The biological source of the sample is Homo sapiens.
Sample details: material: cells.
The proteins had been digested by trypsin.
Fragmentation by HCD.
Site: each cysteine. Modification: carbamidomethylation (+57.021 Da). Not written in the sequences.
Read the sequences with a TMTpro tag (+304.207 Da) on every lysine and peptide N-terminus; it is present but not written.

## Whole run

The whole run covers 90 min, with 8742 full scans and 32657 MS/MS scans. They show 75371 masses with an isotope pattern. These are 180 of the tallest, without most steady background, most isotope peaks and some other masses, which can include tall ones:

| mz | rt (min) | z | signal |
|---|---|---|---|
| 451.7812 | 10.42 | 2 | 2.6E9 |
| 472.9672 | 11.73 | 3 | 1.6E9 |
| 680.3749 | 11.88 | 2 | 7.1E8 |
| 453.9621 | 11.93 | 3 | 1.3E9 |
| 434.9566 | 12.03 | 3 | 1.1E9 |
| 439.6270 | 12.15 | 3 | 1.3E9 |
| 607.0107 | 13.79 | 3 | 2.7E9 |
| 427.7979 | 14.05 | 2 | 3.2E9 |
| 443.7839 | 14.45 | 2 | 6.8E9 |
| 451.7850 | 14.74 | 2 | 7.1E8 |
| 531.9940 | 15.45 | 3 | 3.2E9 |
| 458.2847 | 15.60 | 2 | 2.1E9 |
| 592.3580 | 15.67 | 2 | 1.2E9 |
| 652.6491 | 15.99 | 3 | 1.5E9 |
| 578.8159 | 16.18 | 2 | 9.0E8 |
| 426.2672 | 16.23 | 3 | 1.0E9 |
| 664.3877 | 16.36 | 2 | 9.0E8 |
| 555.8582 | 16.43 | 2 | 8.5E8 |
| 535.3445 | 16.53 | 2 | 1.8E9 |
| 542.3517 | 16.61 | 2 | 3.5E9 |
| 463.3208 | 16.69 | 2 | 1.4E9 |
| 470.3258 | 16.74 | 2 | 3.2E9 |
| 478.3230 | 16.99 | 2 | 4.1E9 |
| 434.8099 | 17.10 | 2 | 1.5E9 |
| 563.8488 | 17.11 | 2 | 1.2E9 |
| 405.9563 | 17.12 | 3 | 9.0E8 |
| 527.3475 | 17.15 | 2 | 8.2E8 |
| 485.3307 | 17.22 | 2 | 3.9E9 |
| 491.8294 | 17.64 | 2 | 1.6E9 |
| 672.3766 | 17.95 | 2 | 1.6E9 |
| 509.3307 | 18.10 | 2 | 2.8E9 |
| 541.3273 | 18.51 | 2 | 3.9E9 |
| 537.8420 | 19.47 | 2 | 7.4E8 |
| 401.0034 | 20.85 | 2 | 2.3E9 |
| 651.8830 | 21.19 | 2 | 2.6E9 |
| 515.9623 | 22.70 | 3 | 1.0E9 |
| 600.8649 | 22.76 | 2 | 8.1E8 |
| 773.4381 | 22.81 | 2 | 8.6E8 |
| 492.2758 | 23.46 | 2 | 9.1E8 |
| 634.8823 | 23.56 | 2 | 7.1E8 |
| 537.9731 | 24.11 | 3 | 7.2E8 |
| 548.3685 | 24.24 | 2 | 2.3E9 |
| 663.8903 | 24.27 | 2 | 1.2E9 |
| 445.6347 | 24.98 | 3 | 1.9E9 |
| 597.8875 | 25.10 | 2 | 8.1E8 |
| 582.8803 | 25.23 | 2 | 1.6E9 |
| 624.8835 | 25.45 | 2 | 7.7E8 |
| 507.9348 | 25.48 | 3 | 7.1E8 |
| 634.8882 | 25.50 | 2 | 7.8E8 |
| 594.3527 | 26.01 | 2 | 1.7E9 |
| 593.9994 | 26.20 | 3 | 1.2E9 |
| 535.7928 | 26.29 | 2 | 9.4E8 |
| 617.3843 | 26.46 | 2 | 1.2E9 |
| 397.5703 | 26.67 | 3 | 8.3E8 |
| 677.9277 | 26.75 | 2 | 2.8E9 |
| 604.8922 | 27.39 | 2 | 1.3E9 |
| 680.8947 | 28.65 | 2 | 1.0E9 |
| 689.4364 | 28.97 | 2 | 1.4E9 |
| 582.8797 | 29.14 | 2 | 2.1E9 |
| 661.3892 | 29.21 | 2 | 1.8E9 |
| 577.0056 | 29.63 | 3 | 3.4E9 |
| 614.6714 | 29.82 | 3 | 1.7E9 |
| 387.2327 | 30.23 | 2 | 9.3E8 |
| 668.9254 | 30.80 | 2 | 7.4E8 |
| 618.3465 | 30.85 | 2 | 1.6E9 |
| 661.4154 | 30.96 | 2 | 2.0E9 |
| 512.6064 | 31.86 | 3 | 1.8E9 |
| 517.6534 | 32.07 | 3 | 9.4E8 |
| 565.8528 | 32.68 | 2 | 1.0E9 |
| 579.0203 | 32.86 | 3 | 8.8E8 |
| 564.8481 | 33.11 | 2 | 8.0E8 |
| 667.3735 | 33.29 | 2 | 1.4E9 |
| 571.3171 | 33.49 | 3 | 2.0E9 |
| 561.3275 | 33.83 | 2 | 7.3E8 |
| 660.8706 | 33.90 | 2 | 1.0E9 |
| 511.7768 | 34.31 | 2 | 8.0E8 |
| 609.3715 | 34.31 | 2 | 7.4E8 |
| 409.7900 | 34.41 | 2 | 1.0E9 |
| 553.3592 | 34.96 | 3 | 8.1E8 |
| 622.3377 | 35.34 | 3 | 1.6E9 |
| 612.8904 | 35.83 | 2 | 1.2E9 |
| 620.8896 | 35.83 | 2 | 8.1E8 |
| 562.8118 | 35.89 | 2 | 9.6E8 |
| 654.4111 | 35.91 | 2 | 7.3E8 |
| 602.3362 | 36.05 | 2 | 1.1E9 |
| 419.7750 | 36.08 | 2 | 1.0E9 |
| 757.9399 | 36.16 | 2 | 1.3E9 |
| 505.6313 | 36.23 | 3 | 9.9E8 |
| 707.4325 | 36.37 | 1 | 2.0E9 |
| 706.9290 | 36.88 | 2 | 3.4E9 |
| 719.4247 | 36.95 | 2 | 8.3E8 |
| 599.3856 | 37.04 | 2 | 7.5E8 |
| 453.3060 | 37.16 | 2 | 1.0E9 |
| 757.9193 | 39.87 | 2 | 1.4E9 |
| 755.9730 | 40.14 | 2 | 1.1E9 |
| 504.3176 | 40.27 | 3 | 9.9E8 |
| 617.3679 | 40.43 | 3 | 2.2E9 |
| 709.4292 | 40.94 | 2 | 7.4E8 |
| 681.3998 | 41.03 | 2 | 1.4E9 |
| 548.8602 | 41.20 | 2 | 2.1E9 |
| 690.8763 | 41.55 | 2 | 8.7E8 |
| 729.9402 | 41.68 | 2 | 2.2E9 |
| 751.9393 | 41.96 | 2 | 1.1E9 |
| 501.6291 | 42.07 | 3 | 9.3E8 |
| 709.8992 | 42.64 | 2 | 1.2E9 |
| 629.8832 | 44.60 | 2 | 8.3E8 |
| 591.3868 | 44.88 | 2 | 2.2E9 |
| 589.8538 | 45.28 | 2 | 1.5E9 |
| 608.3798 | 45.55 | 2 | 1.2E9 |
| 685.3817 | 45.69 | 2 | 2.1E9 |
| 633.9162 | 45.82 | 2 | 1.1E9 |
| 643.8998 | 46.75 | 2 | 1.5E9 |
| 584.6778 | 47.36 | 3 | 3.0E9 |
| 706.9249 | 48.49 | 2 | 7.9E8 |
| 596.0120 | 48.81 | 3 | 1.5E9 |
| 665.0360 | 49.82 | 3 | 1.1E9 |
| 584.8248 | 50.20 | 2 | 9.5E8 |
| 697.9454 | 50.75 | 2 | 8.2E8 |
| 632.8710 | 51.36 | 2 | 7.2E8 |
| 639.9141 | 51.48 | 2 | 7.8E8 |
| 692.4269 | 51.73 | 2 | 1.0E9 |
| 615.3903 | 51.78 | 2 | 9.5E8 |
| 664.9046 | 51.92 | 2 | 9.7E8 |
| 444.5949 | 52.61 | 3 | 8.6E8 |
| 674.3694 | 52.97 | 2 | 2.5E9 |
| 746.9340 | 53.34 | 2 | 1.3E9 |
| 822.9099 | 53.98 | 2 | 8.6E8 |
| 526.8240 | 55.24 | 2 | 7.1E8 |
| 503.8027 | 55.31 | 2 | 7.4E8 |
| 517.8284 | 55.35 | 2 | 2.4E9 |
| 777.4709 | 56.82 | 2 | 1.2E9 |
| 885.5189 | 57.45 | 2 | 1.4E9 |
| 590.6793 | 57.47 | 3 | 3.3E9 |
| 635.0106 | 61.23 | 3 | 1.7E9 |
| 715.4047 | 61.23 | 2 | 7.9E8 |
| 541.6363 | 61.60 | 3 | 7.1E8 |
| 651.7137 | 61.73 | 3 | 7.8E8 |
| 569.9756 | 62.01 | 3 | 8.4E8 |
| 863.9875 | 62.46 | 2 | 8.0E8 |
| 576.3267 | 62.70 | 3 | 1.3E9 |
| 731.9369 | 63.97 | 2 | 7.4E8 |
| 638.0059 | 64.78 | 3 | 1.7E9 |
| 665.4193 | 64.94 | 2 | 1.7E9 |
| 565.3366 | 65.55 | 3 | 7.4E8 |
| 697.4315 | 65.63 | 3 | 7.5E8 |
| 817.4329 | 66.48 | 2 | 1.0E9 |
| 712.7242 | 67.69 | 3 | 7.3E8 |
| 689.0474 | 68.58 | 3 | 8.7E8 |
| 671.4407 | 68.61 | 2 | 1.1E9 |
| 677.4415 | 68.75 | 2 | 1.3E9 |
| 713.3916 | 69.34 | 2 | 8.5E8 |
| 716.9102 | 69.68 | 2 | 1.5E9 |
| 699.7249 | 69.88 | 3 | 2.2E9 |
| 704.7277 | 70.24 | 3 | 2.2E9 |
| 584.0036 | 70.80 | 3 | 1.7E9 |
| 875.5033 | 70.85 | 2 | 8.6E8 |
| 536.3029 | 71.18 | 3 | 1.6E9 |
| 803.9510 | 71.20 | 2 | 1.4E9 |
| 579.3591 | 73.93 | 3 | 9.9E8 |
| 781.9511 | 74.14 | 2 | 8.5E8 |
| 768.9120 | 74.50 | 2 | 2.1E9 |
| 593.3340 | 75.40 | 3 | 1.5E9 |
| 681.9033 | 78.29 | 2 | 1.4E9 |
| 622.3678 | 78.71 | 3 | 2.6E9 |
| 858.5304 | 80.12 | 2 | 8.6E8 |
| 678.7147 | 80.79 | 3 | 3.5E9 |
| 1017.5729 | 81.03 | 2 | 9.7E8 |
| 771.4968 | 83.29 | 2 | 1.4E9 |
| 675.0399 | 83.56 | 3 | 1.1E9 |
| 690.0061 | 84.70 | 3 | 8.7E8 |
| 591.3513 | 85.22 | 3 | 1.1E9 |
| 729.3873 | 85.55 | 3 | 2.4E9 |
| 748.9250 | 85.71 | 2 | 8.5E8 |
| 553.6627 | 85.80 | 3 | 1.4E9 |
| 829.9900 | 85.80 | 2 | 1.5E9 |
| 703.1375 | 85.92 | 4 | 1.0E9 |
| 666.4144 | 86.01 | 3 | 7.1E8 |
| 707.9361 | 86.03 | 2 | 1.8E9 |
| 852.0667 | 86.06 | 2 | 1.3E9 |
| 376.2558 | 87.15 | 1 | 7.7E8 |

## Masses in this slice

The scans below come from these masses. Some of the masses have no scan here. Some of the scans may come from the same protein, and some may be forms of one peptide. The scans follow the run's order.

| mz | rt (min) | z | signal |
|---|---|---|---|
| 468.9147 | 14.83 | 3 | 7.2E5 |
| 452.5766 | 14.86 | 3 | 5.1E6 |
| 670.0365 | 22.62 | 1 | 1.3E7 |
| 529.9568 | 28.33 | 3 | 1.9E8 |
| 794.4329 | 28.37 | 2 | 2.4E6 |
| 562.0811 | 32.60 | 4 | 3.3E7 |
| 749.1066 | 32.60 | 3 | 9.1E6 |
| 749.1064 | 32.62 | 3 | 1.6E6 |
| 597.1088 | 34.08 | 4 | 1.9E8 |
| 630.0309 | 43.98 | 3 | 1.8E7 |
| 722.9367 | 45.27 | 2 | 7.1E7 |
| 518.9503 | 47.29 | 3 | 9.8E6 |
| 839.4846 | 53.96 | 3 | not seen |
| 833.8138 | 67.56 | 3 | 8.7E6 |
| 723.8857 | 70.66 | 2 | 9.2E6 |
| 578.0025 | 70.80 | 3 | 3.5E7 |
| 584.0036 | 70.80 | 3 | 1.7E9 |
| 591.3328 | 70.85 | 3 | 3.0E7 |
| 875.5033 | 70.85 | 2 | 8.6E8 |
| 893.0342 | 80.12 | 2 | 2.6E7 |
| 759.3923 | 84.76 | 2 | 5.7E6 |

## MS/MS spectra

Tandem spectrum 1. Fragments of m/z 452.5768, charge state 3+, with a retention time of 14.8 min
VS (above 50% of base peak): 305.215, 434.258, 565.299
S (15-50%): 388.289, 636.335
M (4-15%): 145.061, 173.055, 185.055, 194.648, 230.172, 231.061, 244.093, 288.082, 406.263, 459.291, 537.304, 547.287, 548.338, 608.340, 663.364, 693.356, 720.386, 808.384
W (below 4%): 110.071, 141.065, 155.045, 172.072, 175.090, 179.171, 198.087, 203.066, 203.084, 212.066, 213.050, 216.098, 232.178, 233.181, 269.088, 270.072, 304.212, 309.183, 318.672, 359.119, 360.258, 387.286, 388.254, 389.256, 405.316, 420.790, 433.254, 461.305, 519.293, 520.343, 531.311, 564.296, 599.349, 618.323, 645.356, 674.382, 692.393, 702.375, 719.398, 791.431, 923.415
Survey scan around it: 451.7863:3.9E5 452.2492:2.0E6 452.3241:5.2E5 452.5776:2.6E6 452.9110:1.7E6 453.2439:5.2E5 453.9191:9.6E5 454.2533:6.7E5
Best candidate: EMAGDN[Ammonia-loss]K
Conf.: 90%
Annotated peaks:
548.338 → y2 +N[Ammonia-loss]K
663.364 → y3 +D
720.386 → y4 +G
791.431 → y5 +A
434.258 → b1 +E
565.299 → b2 +M
636.335 → b3 +A
693.356 → b4 +G
808.384 → b5 +D
531.311 → y2-NH3
645.356 → y3-H2O
702.375 → y4-H2O
547.287 → b2-H2O
618.323 → b3-H2O
406.263 → a1
537.304 → a2
608.340 → a3
145.061 → GD-CO internal
173.055 → GD internal
175.090 → MA-CO internal
185.055 → DN[Ammonia-loss]-CO internal
203.084 → MA internal
213.050 → DN[Ammonia-loss] internal
244.093 → AGD internal
270.072 → GDN[Ammonia-loss] internal
305.215 → tag ion

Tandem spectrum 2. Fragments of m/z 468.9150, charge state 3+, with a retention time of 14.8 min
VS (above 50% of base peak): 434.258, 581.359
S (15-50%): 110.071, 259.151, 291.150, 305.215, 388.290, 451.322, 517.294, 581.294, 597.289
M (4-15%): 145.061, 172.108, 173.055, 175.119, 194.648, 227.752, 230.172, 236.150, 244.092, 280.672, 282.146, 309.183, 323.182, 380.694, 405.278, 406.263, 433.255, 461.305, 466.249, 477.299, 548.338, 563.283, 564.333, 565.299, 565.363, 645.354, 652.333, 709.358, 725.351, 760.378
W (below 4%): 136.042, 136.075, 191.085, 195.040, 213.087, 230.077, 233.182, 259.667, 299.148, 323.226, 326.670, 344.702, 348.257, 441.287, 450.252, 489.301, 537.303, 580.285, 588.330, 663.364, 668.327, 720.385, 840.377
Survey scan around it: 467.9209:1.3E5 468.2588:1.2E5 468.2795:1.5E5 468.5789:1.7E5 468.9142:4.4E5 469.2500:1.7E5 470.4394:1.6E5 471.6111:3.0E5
Best candidate: EM[Dioxidation]AGDNK
Conf.: 90%
Annotated peaks:
451.322 → y1 +K
565.363 → y2 +N
434.258 → b1 +E
597.289 → b2 +M[Dioxidation]
668.327 → b3 +A
725.351 → b4 +G
840.377 → b5 +D
548.338 → y2-NH3
663.364 → y3-NH3
720.385 → y4-NH3
406.263 → a1
244.092 → AGD internal
305.215 → tag ion

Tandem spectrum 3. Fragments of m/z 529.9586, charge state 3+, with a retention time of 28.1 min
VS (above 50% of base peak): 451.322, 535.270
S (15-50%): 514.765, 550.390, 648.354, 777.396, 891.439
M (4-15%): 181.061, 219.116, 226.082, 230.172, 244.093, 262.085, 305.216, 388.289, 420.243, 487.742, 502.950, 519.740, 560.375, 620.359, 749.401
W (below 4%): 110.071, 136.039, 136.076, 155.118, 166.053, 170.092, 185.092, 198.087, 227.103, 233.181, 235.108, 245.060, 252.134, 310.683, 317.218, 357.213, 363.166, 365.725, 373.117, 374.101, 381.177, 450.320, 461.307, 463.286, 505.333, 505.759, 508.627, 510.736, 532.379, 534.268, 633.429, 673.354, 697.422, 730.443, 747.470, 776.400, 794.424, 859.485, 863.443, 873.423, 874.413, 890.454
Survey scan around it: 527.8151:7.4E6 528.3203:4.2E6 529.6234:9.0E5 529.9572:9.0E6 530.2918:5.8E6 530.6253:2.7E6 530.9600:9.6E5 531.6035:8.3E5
Best candidate: DDIENM[Oxidation]VK
Conf.: 99%
Annotated peaks:
451.322 → y1 +K
550.390 → y2 +V
697.422 → y3 +M[Oxidation]
420.243 → b1 +D
535.270 → b2 +D
648.354 → b3 +I
777.396 → b4 +E
891.439 → b5 +N
532.379 → y2-H2O
633.429 → y3-CH4SO
747.470 → y4-CH4SO
873.423 → b5-H2O
874.413 → b5-NH3
620.359 → a3
749.401 → a4
863.443 → a5
508.627 → precursor-CH4SO+++
226.082 → EN-H2O internal
244.093 → EN internal
262.085 → NM[Oxidation] internal
305.216 → tag ion

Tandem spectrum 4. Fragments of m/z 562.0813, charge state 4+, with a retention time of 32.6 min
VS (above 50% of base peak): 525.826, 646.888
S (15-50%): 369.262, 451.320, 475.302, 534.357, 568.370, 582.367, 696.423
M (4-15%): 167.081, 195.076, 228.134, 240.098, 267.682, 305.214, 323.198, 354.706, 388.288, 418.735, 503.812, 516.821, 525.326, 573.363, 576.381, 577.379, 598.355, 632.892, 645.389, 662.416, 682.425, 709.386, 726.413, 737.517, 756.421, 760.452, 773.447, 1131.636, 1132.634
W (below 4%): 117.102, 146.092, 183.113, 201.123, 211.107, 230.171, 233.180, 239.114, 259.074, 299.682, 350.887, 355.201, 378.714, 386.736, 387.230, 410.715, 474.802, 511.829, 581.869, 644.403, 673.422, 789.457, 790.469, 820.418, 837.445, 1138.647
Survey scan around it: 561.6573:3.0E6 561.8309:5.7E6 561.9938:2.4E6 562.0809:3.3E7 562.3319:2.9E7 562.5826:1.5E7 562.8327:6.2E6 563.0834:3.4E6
Best candidate: KPDTIEVQQM[Oxidation]K
Conf.: 99%
Annotated peaks:
451.320 → y1 +K
598.355 → y2 +M[Oxidation]
299.682 → y2++
726.413 → y3 +Q
737.517 → b1 +K
369.262 → b1++
475.302 → b3++ +PD
525.826 → b4++ +T
582.367 → b5++ +I
646.888 → b6++ +E
696.423 → b7++ +V
760.452 → b8++ +Q
534.357 → y2-CH4SO
267.682 → y2-CH4SO++
662.416 → y3-CH4SO
709.386 → y3-NH3
355.201 → y3-NH3++
790.469 → y4-CH4SO
837.445 → y4-NH3
516.821 → b4-H2O++
573.363 → b5-H2O++
228.134 → VQ internal
305.214 → tag ion

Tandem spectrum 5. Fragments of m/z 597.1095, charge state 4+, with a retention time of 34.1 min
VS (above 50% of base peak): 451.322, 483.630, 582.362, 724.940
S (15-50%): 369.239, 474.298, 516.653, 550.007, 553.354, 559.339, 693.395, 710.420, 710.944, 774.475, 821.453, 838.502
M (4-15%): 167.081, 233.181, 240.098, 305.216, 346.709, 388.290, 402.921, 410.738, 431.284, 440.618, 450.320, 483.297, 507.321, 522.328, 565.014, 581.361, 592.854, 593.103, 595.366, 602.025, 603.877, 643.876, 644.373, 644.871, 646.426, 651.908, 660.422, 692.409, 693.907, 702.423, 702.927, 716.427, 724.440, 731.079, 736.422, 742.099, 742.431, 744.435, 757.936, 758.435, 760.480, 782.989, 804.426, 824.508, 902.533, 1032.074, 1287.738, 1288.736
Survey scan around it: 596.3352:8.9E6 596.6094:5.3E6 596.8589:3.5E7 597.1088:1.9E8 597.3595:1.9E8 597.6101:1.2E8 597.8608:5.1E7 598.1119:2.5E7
Best candidate: RKPDTIEVQQMK
Conf.: 99%
Annotated peaks:
451.322 → y1 +K
582.362 → y2 +M
710.420 → y3 +Q
553.354 → b4++
369.239 → b4+++
603.877 → b5++ +T
402.921 → b5+++
660.422 → b6++ +I
440.618 → b6+++
724.940 → b7++ +E
483.630 → b7+++
774.475 → b8++ +V
516.653 → b8+++
838.502 → b9++ +Q
559.339 → b9+++
902.533 → b10++ +Q
602.025 → b10+++
692.409 → y3-H2O
693.395 → y3-NH3
821.453 → y4-NH3
595.366 → b5-NH3++
651.908 → b6-NH3++
716.427 → b7-NH3++
592.854 → precursor-NH3++++
305.216 → tag ion
593.103 → precursor-NH3++++ isotope

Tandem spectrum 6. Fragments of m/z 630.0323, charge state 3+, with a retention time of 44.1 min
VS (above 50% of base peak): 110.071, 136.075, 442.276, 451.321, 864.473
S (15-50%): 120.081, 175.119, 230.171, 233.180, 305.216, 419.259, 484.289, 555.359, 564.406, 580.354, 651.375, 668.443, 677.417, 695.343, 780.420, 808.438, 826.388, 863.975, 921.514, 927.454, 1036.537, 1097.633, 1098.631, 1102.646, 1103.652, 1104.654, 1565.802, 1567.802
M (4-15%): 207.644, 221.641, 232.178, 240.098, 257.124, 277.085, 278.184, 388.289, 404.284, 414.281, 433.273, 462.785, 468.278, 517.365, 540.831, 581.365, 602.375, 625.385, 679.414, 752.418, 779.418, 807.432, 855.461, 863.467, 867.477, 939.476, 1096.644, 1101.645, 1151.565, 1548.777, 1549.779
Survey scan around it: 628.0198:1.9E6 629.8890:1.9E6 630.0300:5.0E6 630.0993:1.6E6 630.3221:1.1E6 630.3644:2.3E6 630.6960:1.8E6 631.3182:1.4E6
Best candidate: KDDILGVSYNR
Conf.: 99%
Annotated peaks:
175.119 → y1 +R
695.343 → y6
808.438 → y7 +L
921.514 → y8 +I
1036.537 → y9 +D
1151.565 → y10 +D
484.289 → b3++ +KDD
540.831 → b4++ +I
136.075 → immonium Y
305.216 → tag ion

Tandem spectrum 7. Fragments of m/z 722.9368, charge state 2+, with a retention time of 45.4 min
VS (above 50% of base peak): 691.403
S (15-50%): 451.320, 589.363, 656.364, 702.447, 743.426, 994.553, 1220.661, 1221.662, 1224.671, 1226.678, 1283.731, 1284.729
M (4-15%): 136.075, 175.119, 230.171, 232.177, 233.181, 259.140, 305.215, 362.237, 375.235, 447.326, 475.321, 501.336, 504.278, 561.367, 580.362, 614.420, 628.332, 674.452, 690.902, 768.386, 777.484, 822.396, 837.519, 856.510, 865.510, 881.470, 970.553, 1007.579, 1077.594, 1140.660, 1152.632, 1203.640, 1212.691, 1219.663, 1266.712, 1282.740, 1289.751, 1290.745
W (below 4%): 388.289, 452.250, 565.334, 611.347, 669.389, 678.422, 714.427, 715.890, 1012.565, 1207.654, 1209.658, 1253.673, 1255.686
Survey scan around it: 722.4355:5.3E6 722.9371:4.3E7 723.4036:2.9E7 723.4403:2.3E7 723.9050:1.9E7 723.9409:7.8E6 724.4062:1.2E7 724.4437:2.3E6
Best candidate: GLNIYEK
Conf.: 99%
Annotated peaks:
451.320 → y1 +K
580.362 → y2 +E
743.426 → y3 +Y
856.510 → y4 +I
970.553 → y5 +N
362.237 → b1 +G
475.321 → b2 +L
589.363 → b3 +N
702.447 → b4 +I
865.510 → b5 +Y
994.553 → b6 +E
447.326 → a2
561.367 → a3
674.452 → a4
837.519 → a5
714.427 → precursor-NH3++
136.075 → immonium Y
305.215 → tag ion

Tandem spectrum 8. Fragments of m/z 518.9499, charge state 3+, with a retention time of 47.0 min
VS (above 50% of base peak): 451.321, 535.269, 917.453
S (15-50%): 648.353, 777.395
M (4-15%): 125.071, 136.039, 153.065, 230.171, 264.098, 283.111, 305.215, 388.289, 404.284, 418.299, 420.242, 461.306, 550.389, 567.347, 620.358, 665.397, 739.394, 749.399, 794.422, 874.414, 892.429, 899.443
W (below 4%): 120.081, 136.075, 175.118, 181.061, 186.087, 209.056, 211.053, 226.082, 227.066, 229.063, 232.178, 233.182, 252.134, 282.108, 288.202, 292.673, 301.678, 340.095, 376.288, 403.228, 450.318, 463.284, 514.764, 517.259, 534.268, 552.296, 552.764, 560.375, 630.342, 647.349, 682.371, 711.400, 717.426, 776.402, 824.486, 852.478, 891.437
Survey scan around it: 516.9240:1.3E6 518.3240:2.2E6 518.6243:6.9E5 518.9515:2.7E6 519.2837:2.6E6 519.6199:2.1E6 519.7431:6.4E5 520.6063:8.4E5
Compared with scan 3, the neutral mass is about 33.03 Da lighter. Shared peaks include scan 3's b1, b2, b3, b4, y1 and y2.
Best candidate: DDIEN[Ammonia-loss]MVK
Conf.: 70%
Annotated peaks:
451.321 → y1 +K
550.389 → y2 +V
420.242 → b1 +D
535.269 → b2 +D
648.353 → b3 +I
777.395 → b4 +E
874.414 → b5 +N[Ammonia-loss]
517.259 → b2-H2O
630.342 → b3-H2O
620.358 → a3
749.399 → a4
209.056 → EN[Ammonia-loss]-H2O internal
227.066 → EN[Ammonia-loss] internal
229.063 → N[Ammonia-loss]M internal
305.215 → tag ion

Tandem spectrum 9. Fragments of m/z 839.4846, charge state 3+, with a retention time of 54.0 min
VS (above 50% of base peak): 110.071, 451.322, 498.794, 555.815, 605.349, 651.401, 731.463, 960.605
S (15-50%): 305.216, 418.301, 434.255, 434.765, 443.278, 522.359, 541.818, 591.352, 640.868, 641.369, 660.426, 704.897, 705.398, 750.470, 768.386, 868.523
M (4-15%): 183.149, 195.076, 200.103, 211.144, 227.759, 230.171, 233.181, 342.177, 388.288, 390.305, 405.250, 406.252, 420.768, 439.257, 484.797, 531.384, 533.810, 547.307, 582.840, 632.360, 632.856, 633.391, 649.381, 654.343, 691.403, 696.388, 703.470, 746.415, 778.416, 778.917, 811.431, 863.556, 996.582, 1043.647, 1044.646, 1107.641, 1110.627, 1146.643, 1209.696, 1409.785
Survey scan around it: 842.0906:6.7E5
Best candidate: ILEAHQNVAQM[Oxidation]PLVEAK via the M+1 peak
Conf.: 90%
Annotated peaks:
451.322 → y1 +K
522.359 → y2 +A
651.401 → y3 +E
750.470 → y4 +V
863.556 → y5 +L
960.605 → y6 +P
1107.641 → y7 +M[Oxidation]
418.301 → b1 +I
531.384 → b2 +L
660.426 → b3 +E
731.463 → b4 +A
868.523 → b5 +H
434.765 → b5++
996.582 → b6 +Q
498.794 → b6++
1110.627 → b7 +N
555.815 → b7++
1209.696 → b8 +V
605.349 → b8++
640.868 → b9++ +A
704.897 → b10++ +Q
778.416 → b11++ +M[Oxidation]
633.391 → y3-H2O
1043.647 → y7-CH4SO
547.307 → b7-NH3++
632.360 → b9-NH3++
696.388 → b10-NH3++
390.305 → a1
703.470 → a4
183.149 → PL-CO internal
200.103 → AQ internal
211.144 → PL internal
342.177 → QNV internal
439.257 → PLVE internal
110.071 → immonium H
305.216 → tag ion
632.856 → b9-NH3++ isotope
641.369 → b9++ isotope
705.398 → b10++ isotope
778.917 → b11++ isotope
1044.646 → y7-CH4SO isotope

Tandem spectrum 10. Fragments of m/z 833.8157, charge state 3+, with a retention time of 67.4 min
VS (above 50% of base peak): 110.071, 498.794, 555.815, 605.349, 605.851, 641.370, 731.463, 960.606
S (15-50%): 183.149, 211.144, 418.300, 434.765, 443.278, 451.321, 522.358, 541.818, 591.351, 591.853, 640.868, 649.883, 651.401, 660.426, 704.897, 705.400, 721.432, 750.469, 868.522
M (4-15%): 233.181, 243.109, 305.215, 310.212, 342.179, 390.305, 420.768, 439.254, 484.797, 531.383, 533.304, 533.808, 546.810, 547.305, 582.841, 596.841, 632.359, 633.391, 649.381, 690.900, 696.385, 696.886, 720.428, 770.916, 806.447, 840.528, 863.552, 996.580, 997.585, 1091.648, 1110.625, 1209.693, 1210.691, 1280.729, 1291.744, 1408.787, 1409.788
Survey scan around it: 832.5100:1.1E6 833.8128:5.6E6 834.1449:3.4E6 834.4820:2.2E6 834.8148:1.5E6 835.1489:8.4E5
Best candidate: ILEAHQNVAQMPLVEAK
Conf.: 99%
Annotated peaks:
451.321 → y1 +K
522.358 → y2 +A
651.401 → y3 +E
750.469 → y4 +V
863.552 → y5 +L
960.606 → y6 +P
1091.648 → y7 +M
418.300 → b1 +I
531.383 → b2 +L
660.426 → b3 +E
731.463 → b4 +A
868.522 → b5 +H
434.765 → b5++
996.580 → b6 +Q
498.794 → b6++
1110.625 → b7 +N
555.815 → b7++
1209.693 → b8 +V
605.349 → b8++
1280.729 → b9 +A
640.868 → b9++
1408.787 → b10 +Q
704.897 → b10++
633.391 → y3-H2O
546.810 → b7-H2O++
547.305 → b7-NH3++
596.841 → b8-NH3++
632.359 → b9-NH3++
696.385 → b10-NH3++
390.305 → a1
840.528 → a5
183.149 → PL-CO internal
211.144 → PL internal
243.109 → QN internal
310.212 → PLV internal
342.179 → QNV internal
439.254 → PLVE internal
110.071 → immonium H
305.215 → tag ion
605.851 → b8++ isotope
641.370 → b9++ isotope
696.886 → b10-NH3++ isotope
705.400 → b10++ isotope
997.585 → b6 isotope
1210.691 → b8 isotope
1409.788 → b10 isotope

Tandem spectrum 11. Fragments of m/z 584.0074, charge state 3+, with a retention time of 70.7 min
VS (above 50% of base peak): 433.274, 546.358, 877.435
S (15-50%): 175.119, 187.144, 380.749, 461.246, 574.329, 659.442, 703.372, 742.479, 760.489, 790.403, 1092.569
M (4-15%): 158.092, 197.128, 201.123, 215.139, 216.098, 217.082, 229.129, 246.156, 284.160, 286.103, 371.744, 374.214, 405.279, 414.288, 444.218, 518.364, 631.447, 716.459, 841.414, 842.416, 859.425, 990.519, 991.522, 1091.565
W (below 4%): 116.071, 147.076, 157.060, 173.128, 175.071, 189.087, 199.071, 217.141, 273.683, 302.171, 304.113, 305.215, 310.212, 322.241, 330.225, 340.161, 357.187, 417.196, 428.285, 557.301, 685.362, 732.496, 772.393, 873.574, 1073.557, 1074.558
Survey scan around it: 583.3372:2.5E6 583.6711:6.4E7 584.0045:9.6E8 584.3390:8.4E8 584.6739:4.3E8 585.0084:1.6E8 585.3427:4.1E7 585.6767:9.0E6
Best candidate: QLLTLSSELSQAR
Conf.: 99%
Annotated peaks:
175.119 → y1 +R
246.156 → y2 +A
374.214 → y3 +Q
461.246 → y4 +S
574.329 → y5 +L
703.372 → y6 +E
790.403 → y7 +S
877.435 → y8 +S
990.519 → y9 +L
1091.565 → y10 +T
433.274 → b1 +Q
546.358 → b2 +L
659.442 → b3 +L
760.489 → b4 +T
873.574 → b5 +L
158.092 → y1-NH3
229.129 → y2-NH3
357.187 → y3-NH3
444.218 → y4-NH3
557.301 → y5-NH3
685.362 → y6-H2O
772.393 → y7-H2O
859.425 → y8-H2O
1073.557 → y10-H2O
742.479 → b4-H2O
405.279 → a1
518.364 → a2
631.447 → a3
732.496 → a4
147.076 → SS-CO internal
157.060 → SS-H2O internal
173.128 → LS-CO internal
175.071 → SS internal
187.144 → LT-CO internal
189.087 → SE-CO internal
197.128 → LT-H2O internal
199.071 → SE-H2O internal
201.123 → LS internal
215.139 → LT internal
216.098 → SQ internal
217.082 → SE internal
284.160 → TLS-H2O internal
286.103 → SSE-H2O internal
302.171 → TLS internal
304.113 → SSE internal
417.196 → LSSE internal
305.215 → tag ion
991.522 → y9 isotope

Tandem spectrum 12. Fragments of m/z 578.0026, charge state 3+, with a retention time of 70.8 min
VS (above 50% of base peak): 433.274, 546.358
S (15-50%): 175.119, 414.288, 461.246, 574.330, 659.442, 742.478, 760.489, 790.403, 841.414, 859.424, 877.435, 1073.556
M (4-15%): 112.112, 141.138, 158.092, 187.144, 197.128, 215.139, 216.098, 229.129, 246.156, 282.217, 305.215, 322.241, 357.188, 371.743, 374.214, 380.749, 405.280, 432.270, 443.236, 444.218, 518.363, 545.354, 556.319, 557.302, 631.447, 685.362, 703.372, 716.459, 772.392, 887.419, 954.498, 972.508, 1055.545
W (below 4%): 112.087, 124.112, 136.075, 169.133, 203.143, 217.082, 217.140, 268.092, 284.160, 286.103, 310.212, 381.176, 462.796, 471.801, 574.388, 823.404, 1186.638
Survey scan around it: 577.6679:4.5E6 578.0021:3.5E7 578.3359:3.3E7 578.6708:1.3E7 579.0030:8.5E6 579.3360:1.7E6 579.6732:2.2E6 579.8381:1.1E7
Relative to scan 11, the neutral mass is about 18.01 Da lighter. Recurring here: scan 11's b4, y1, y2, y3, y4, y5, y6 and y7. Moved by the same mass: that scan's y8 to 859.424, y9 to 972.508, y10 to 1073.556.
Best candidate: QLLTLS[Dehydrated]SELSQAR
Conf.: 80%
Annotated peaks:
175.119 → y1 +R
246.156 → y2 +A
374.214 → y3 +Q
461.246 → y4 +S
574.330 → y5 +L
703.372 → y6 +E
790.403 → y7 +S
859.424 → y8 +S[Dehydrated]
972.508 → y9 +L
1073.556 → y10 +T
1186.638 → y11 +L
433.274 → b1 +Q
546.358 → b2 +L
659.442 → b3 +L
760.489 → b4 +T
158.092 → y1-NH3
229.129 → y2-NH3
357.188 → y3-NH3
443.236 → y4-H2O
444.218 → y4-NH3
556.319 → y5-H2O
557.302 → y5-NH3
685.362 → y6-H2O
772.392 → y7-H2O
841.414 → y8-H2O
954.498 → y9-H2O
1055.545 → y10-H2O
742.478 → b4-H2O
405.280 → a1
518.363 → a2
631.447 → a3
187.144 → LT-CO internal
197.128 → LT-H2O internal
215.139 → LT internal
216.098 → SQ internal
217.082 → SE internal
268.092 → S[Dehydrated]SE-H2O internal
284.160 → TLS[Dehydrated] internal
286.103 → S[Dehydrated]SE internal
112.087 → immonium R-NH3
305.215 → tag ion

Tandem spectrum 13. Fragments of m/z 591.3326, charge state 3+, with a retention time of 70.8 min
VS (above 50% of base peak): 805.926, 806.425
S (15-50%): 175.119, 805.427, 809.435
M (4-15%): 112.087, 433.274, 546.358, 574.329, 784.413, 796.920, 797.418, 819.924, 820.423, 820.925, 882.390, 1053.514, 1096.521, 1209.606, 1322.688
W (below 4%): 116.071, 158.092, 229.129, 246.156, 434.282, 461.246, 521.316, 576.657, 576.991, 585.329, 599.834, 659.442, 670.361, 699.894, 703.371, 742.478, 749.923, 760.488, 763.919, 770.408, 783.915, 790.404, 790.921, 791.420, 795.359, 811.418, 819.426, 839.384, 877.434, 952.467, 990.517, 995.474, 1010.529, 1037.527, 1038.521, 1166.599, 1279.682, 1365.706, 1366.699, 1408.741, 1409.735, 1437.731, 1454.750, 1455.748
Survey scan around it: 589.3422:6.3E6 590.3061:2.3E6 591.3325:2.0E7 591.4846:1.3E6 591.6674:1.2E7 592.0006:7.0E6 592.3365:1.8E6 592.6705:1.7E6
Best candidate: not identified

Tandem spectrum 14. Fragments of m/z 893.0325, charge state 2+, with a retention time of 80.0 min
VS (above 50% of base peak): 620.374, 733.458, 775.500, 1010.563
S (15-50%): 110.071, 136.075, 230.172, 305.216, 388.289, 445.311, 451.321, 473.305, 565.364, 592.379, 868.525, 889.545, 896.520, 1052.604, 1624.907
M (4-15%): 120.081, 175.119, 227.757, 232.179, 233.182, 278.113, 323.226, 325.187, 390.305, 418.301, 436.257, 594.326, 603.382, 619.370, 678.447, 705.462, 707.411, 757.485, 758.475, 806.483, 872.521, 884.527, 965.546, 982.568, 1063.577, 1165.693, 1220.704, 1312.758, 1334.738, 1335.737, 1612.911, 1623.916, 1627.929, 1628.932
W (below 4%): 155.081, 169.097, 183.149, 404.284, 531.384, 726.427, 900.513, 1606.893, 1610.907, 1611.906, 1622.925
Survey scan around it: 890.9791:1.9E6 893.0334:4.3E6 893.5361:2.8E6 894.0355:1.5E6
Best candidate: PAFLYNPLNK
Conf.: 99%
Annotated peaks:
451.321 → y1 +K
565.364 → y2 +N
678.447 → y3 +L
775.500 → y4 +P
889.545 → y5 +N
1052.604 → y6 +Y
1165.693 → y7 +L
1312.758 → y8 +F
473.305 → b2 +PA
620.374 → b3 +F
733.458 → b4 +L
896.520 → b5 +Y
1010.563 → b6 +N
1220.704 → b8 +PL
1334.738 → b9 +N
757.485 → y4-H2O
758.475 → y4-NH3
872.521 → y5-NH3
445.311 → a2
592.379 → a3
705.462 → a4
868.525 → a5
982.568 → a6
884.527 → precursor-NH3++
278.113 → YN internal
325.187 → NPL internal
120.081 → immonium F
136.075 → immonium Y
305.216 → tag ion
1335.737 → b9 isotope

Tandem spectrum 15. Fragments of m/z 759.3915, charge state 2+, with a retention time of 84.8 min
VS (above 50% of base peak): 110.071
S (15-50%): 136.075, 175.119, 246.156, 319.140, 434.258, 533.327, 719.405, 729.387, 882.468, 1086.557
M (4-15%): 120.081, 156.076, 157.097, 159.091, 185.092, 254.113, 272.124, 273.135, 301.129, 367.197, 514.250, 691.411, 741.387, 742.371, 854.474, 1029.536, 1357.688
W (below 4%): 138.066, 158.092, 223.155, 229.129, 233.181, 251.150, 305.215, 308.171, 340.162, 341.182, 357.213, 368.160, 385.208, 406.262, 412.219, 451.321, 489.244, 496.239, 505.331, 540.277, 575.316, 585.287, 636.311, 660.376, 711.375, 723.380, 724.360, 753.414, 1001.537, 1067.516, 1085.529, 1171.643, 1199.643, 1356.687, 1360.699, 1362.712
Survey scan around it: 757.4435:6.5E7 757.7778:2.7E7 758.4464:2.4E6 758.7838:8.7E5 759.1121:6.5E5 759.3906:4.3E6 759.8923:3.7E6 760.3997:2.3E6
Best candidate: EVWYFGLHY
Conf.: 99%
Annotated peaks:
319.140 → y2 +HY
489.244 → y4 +GL
636.311 → y5 +F
434.258 → b1 +E
533.327 → b2 +V
719.405 → b3 +W
882.468 → b4 +Y
1029.536 → b5 +F
1086.557 → b6 +G
1199.643 → b7 +L
301.129 → y2-H2O
406.262 → a1
505.331 → a2
691.411 → a3
854.474 → a4
1001.537 → a5
1171.643 → a7
223.155 → LH-CO internal
251.150 → LH internal
308.171 → GLH internal
368.160 → YFG internal
110.071 → immonium H
120.081 → immonium F
136.075 → immonium Y
159.091 → immonium W
305.215 → tag ion

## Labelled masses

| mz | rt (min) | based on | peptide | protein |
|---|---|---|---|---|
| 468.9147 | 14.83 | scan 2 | EM[Dioxidation]AGDNK | HSPA9 |
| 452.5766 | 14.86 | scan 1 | EMAGDN[Ammonia-loss]K | HSPA9 |
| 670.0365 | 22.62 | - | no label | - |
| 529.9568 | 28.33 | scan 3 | DDIENM[Oxidation]VK | HSPA9 |
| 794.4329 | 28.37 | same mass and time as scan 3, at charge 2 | DDIENM[Oxidation]VK | HSPA9 |
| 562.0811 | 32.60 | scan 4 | KPDTIEVQQM[Oxidation]K | EZR (or a close relative) |
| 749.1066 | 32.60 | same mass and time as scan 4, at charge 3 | KPDTIEVQQM[Oxidation]K | EZR (or a close relative) |
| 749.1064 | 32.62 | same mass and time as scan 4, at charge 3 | KPDTIEVQQM[Oxidation]K | EZR (or a close relative) |
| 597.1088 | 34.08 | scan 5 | RKPDTIEVQQMK | EZR (or a close relative) |
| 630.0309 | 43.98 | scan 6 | KDDILGVSYNR | FERMT1 |
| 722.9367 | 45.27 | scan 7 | GLNIYEK | EZR |
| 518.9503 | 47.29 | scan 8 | DDIEN[Ammonia-loss]MVK (uncertain) | HSPA9, if the peptide is right |
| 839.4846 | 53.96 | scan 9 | ILEAHQNVAQM[Oxidation]PLVEAK via the M+1 peak | FERMT1 |
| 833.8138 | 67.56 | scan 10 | ILEAHQNVAQMPLVEAK | FERMT1 |
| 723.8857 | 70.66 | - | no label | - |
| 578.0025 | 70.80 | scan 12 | QLLTLS[Dehydrated]SELSQAR (uncertain) | EZR, if the peptide is right |
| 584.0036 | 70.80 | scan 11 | QLLTLSSELSQAR | EZR |
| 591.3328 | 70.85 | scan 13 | no label | - |
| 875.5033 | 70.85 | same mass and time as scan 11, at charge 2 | QLLTLSSELSQAR | EZR |
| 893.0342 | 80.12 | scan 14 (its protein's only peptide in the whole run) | PAFLYNPLNK | C1orf52 (rests on one peptide) |
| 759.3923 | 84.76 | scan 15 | EVWYFGLHY | EZR |

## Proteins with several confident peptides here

- Scans 1, 2 and 3: 2 peptides of Stress-70 protein, mitochondrial (HSPA9, P38646). These scans cover residues 492-498 and 556-563 of its 679 residues. Scan 8 may belong here too.
- Scans 4, 5, 7, 11 and 15: 5 peptides of Ezrin (EZR, P15311). These scans cover residues 41-49, 224-230, 295-306 and 530-542 of its 586 residues. 2 of the peptides could also come from a close relative. Scan 12 may belong here too.
- Scans 6, 9 and 10: 2 peptides of Fermitin family homolog 1 (FERMT1, Q9BQL6). These scans cover residues 536-552 and 579-589 of its 677 residues.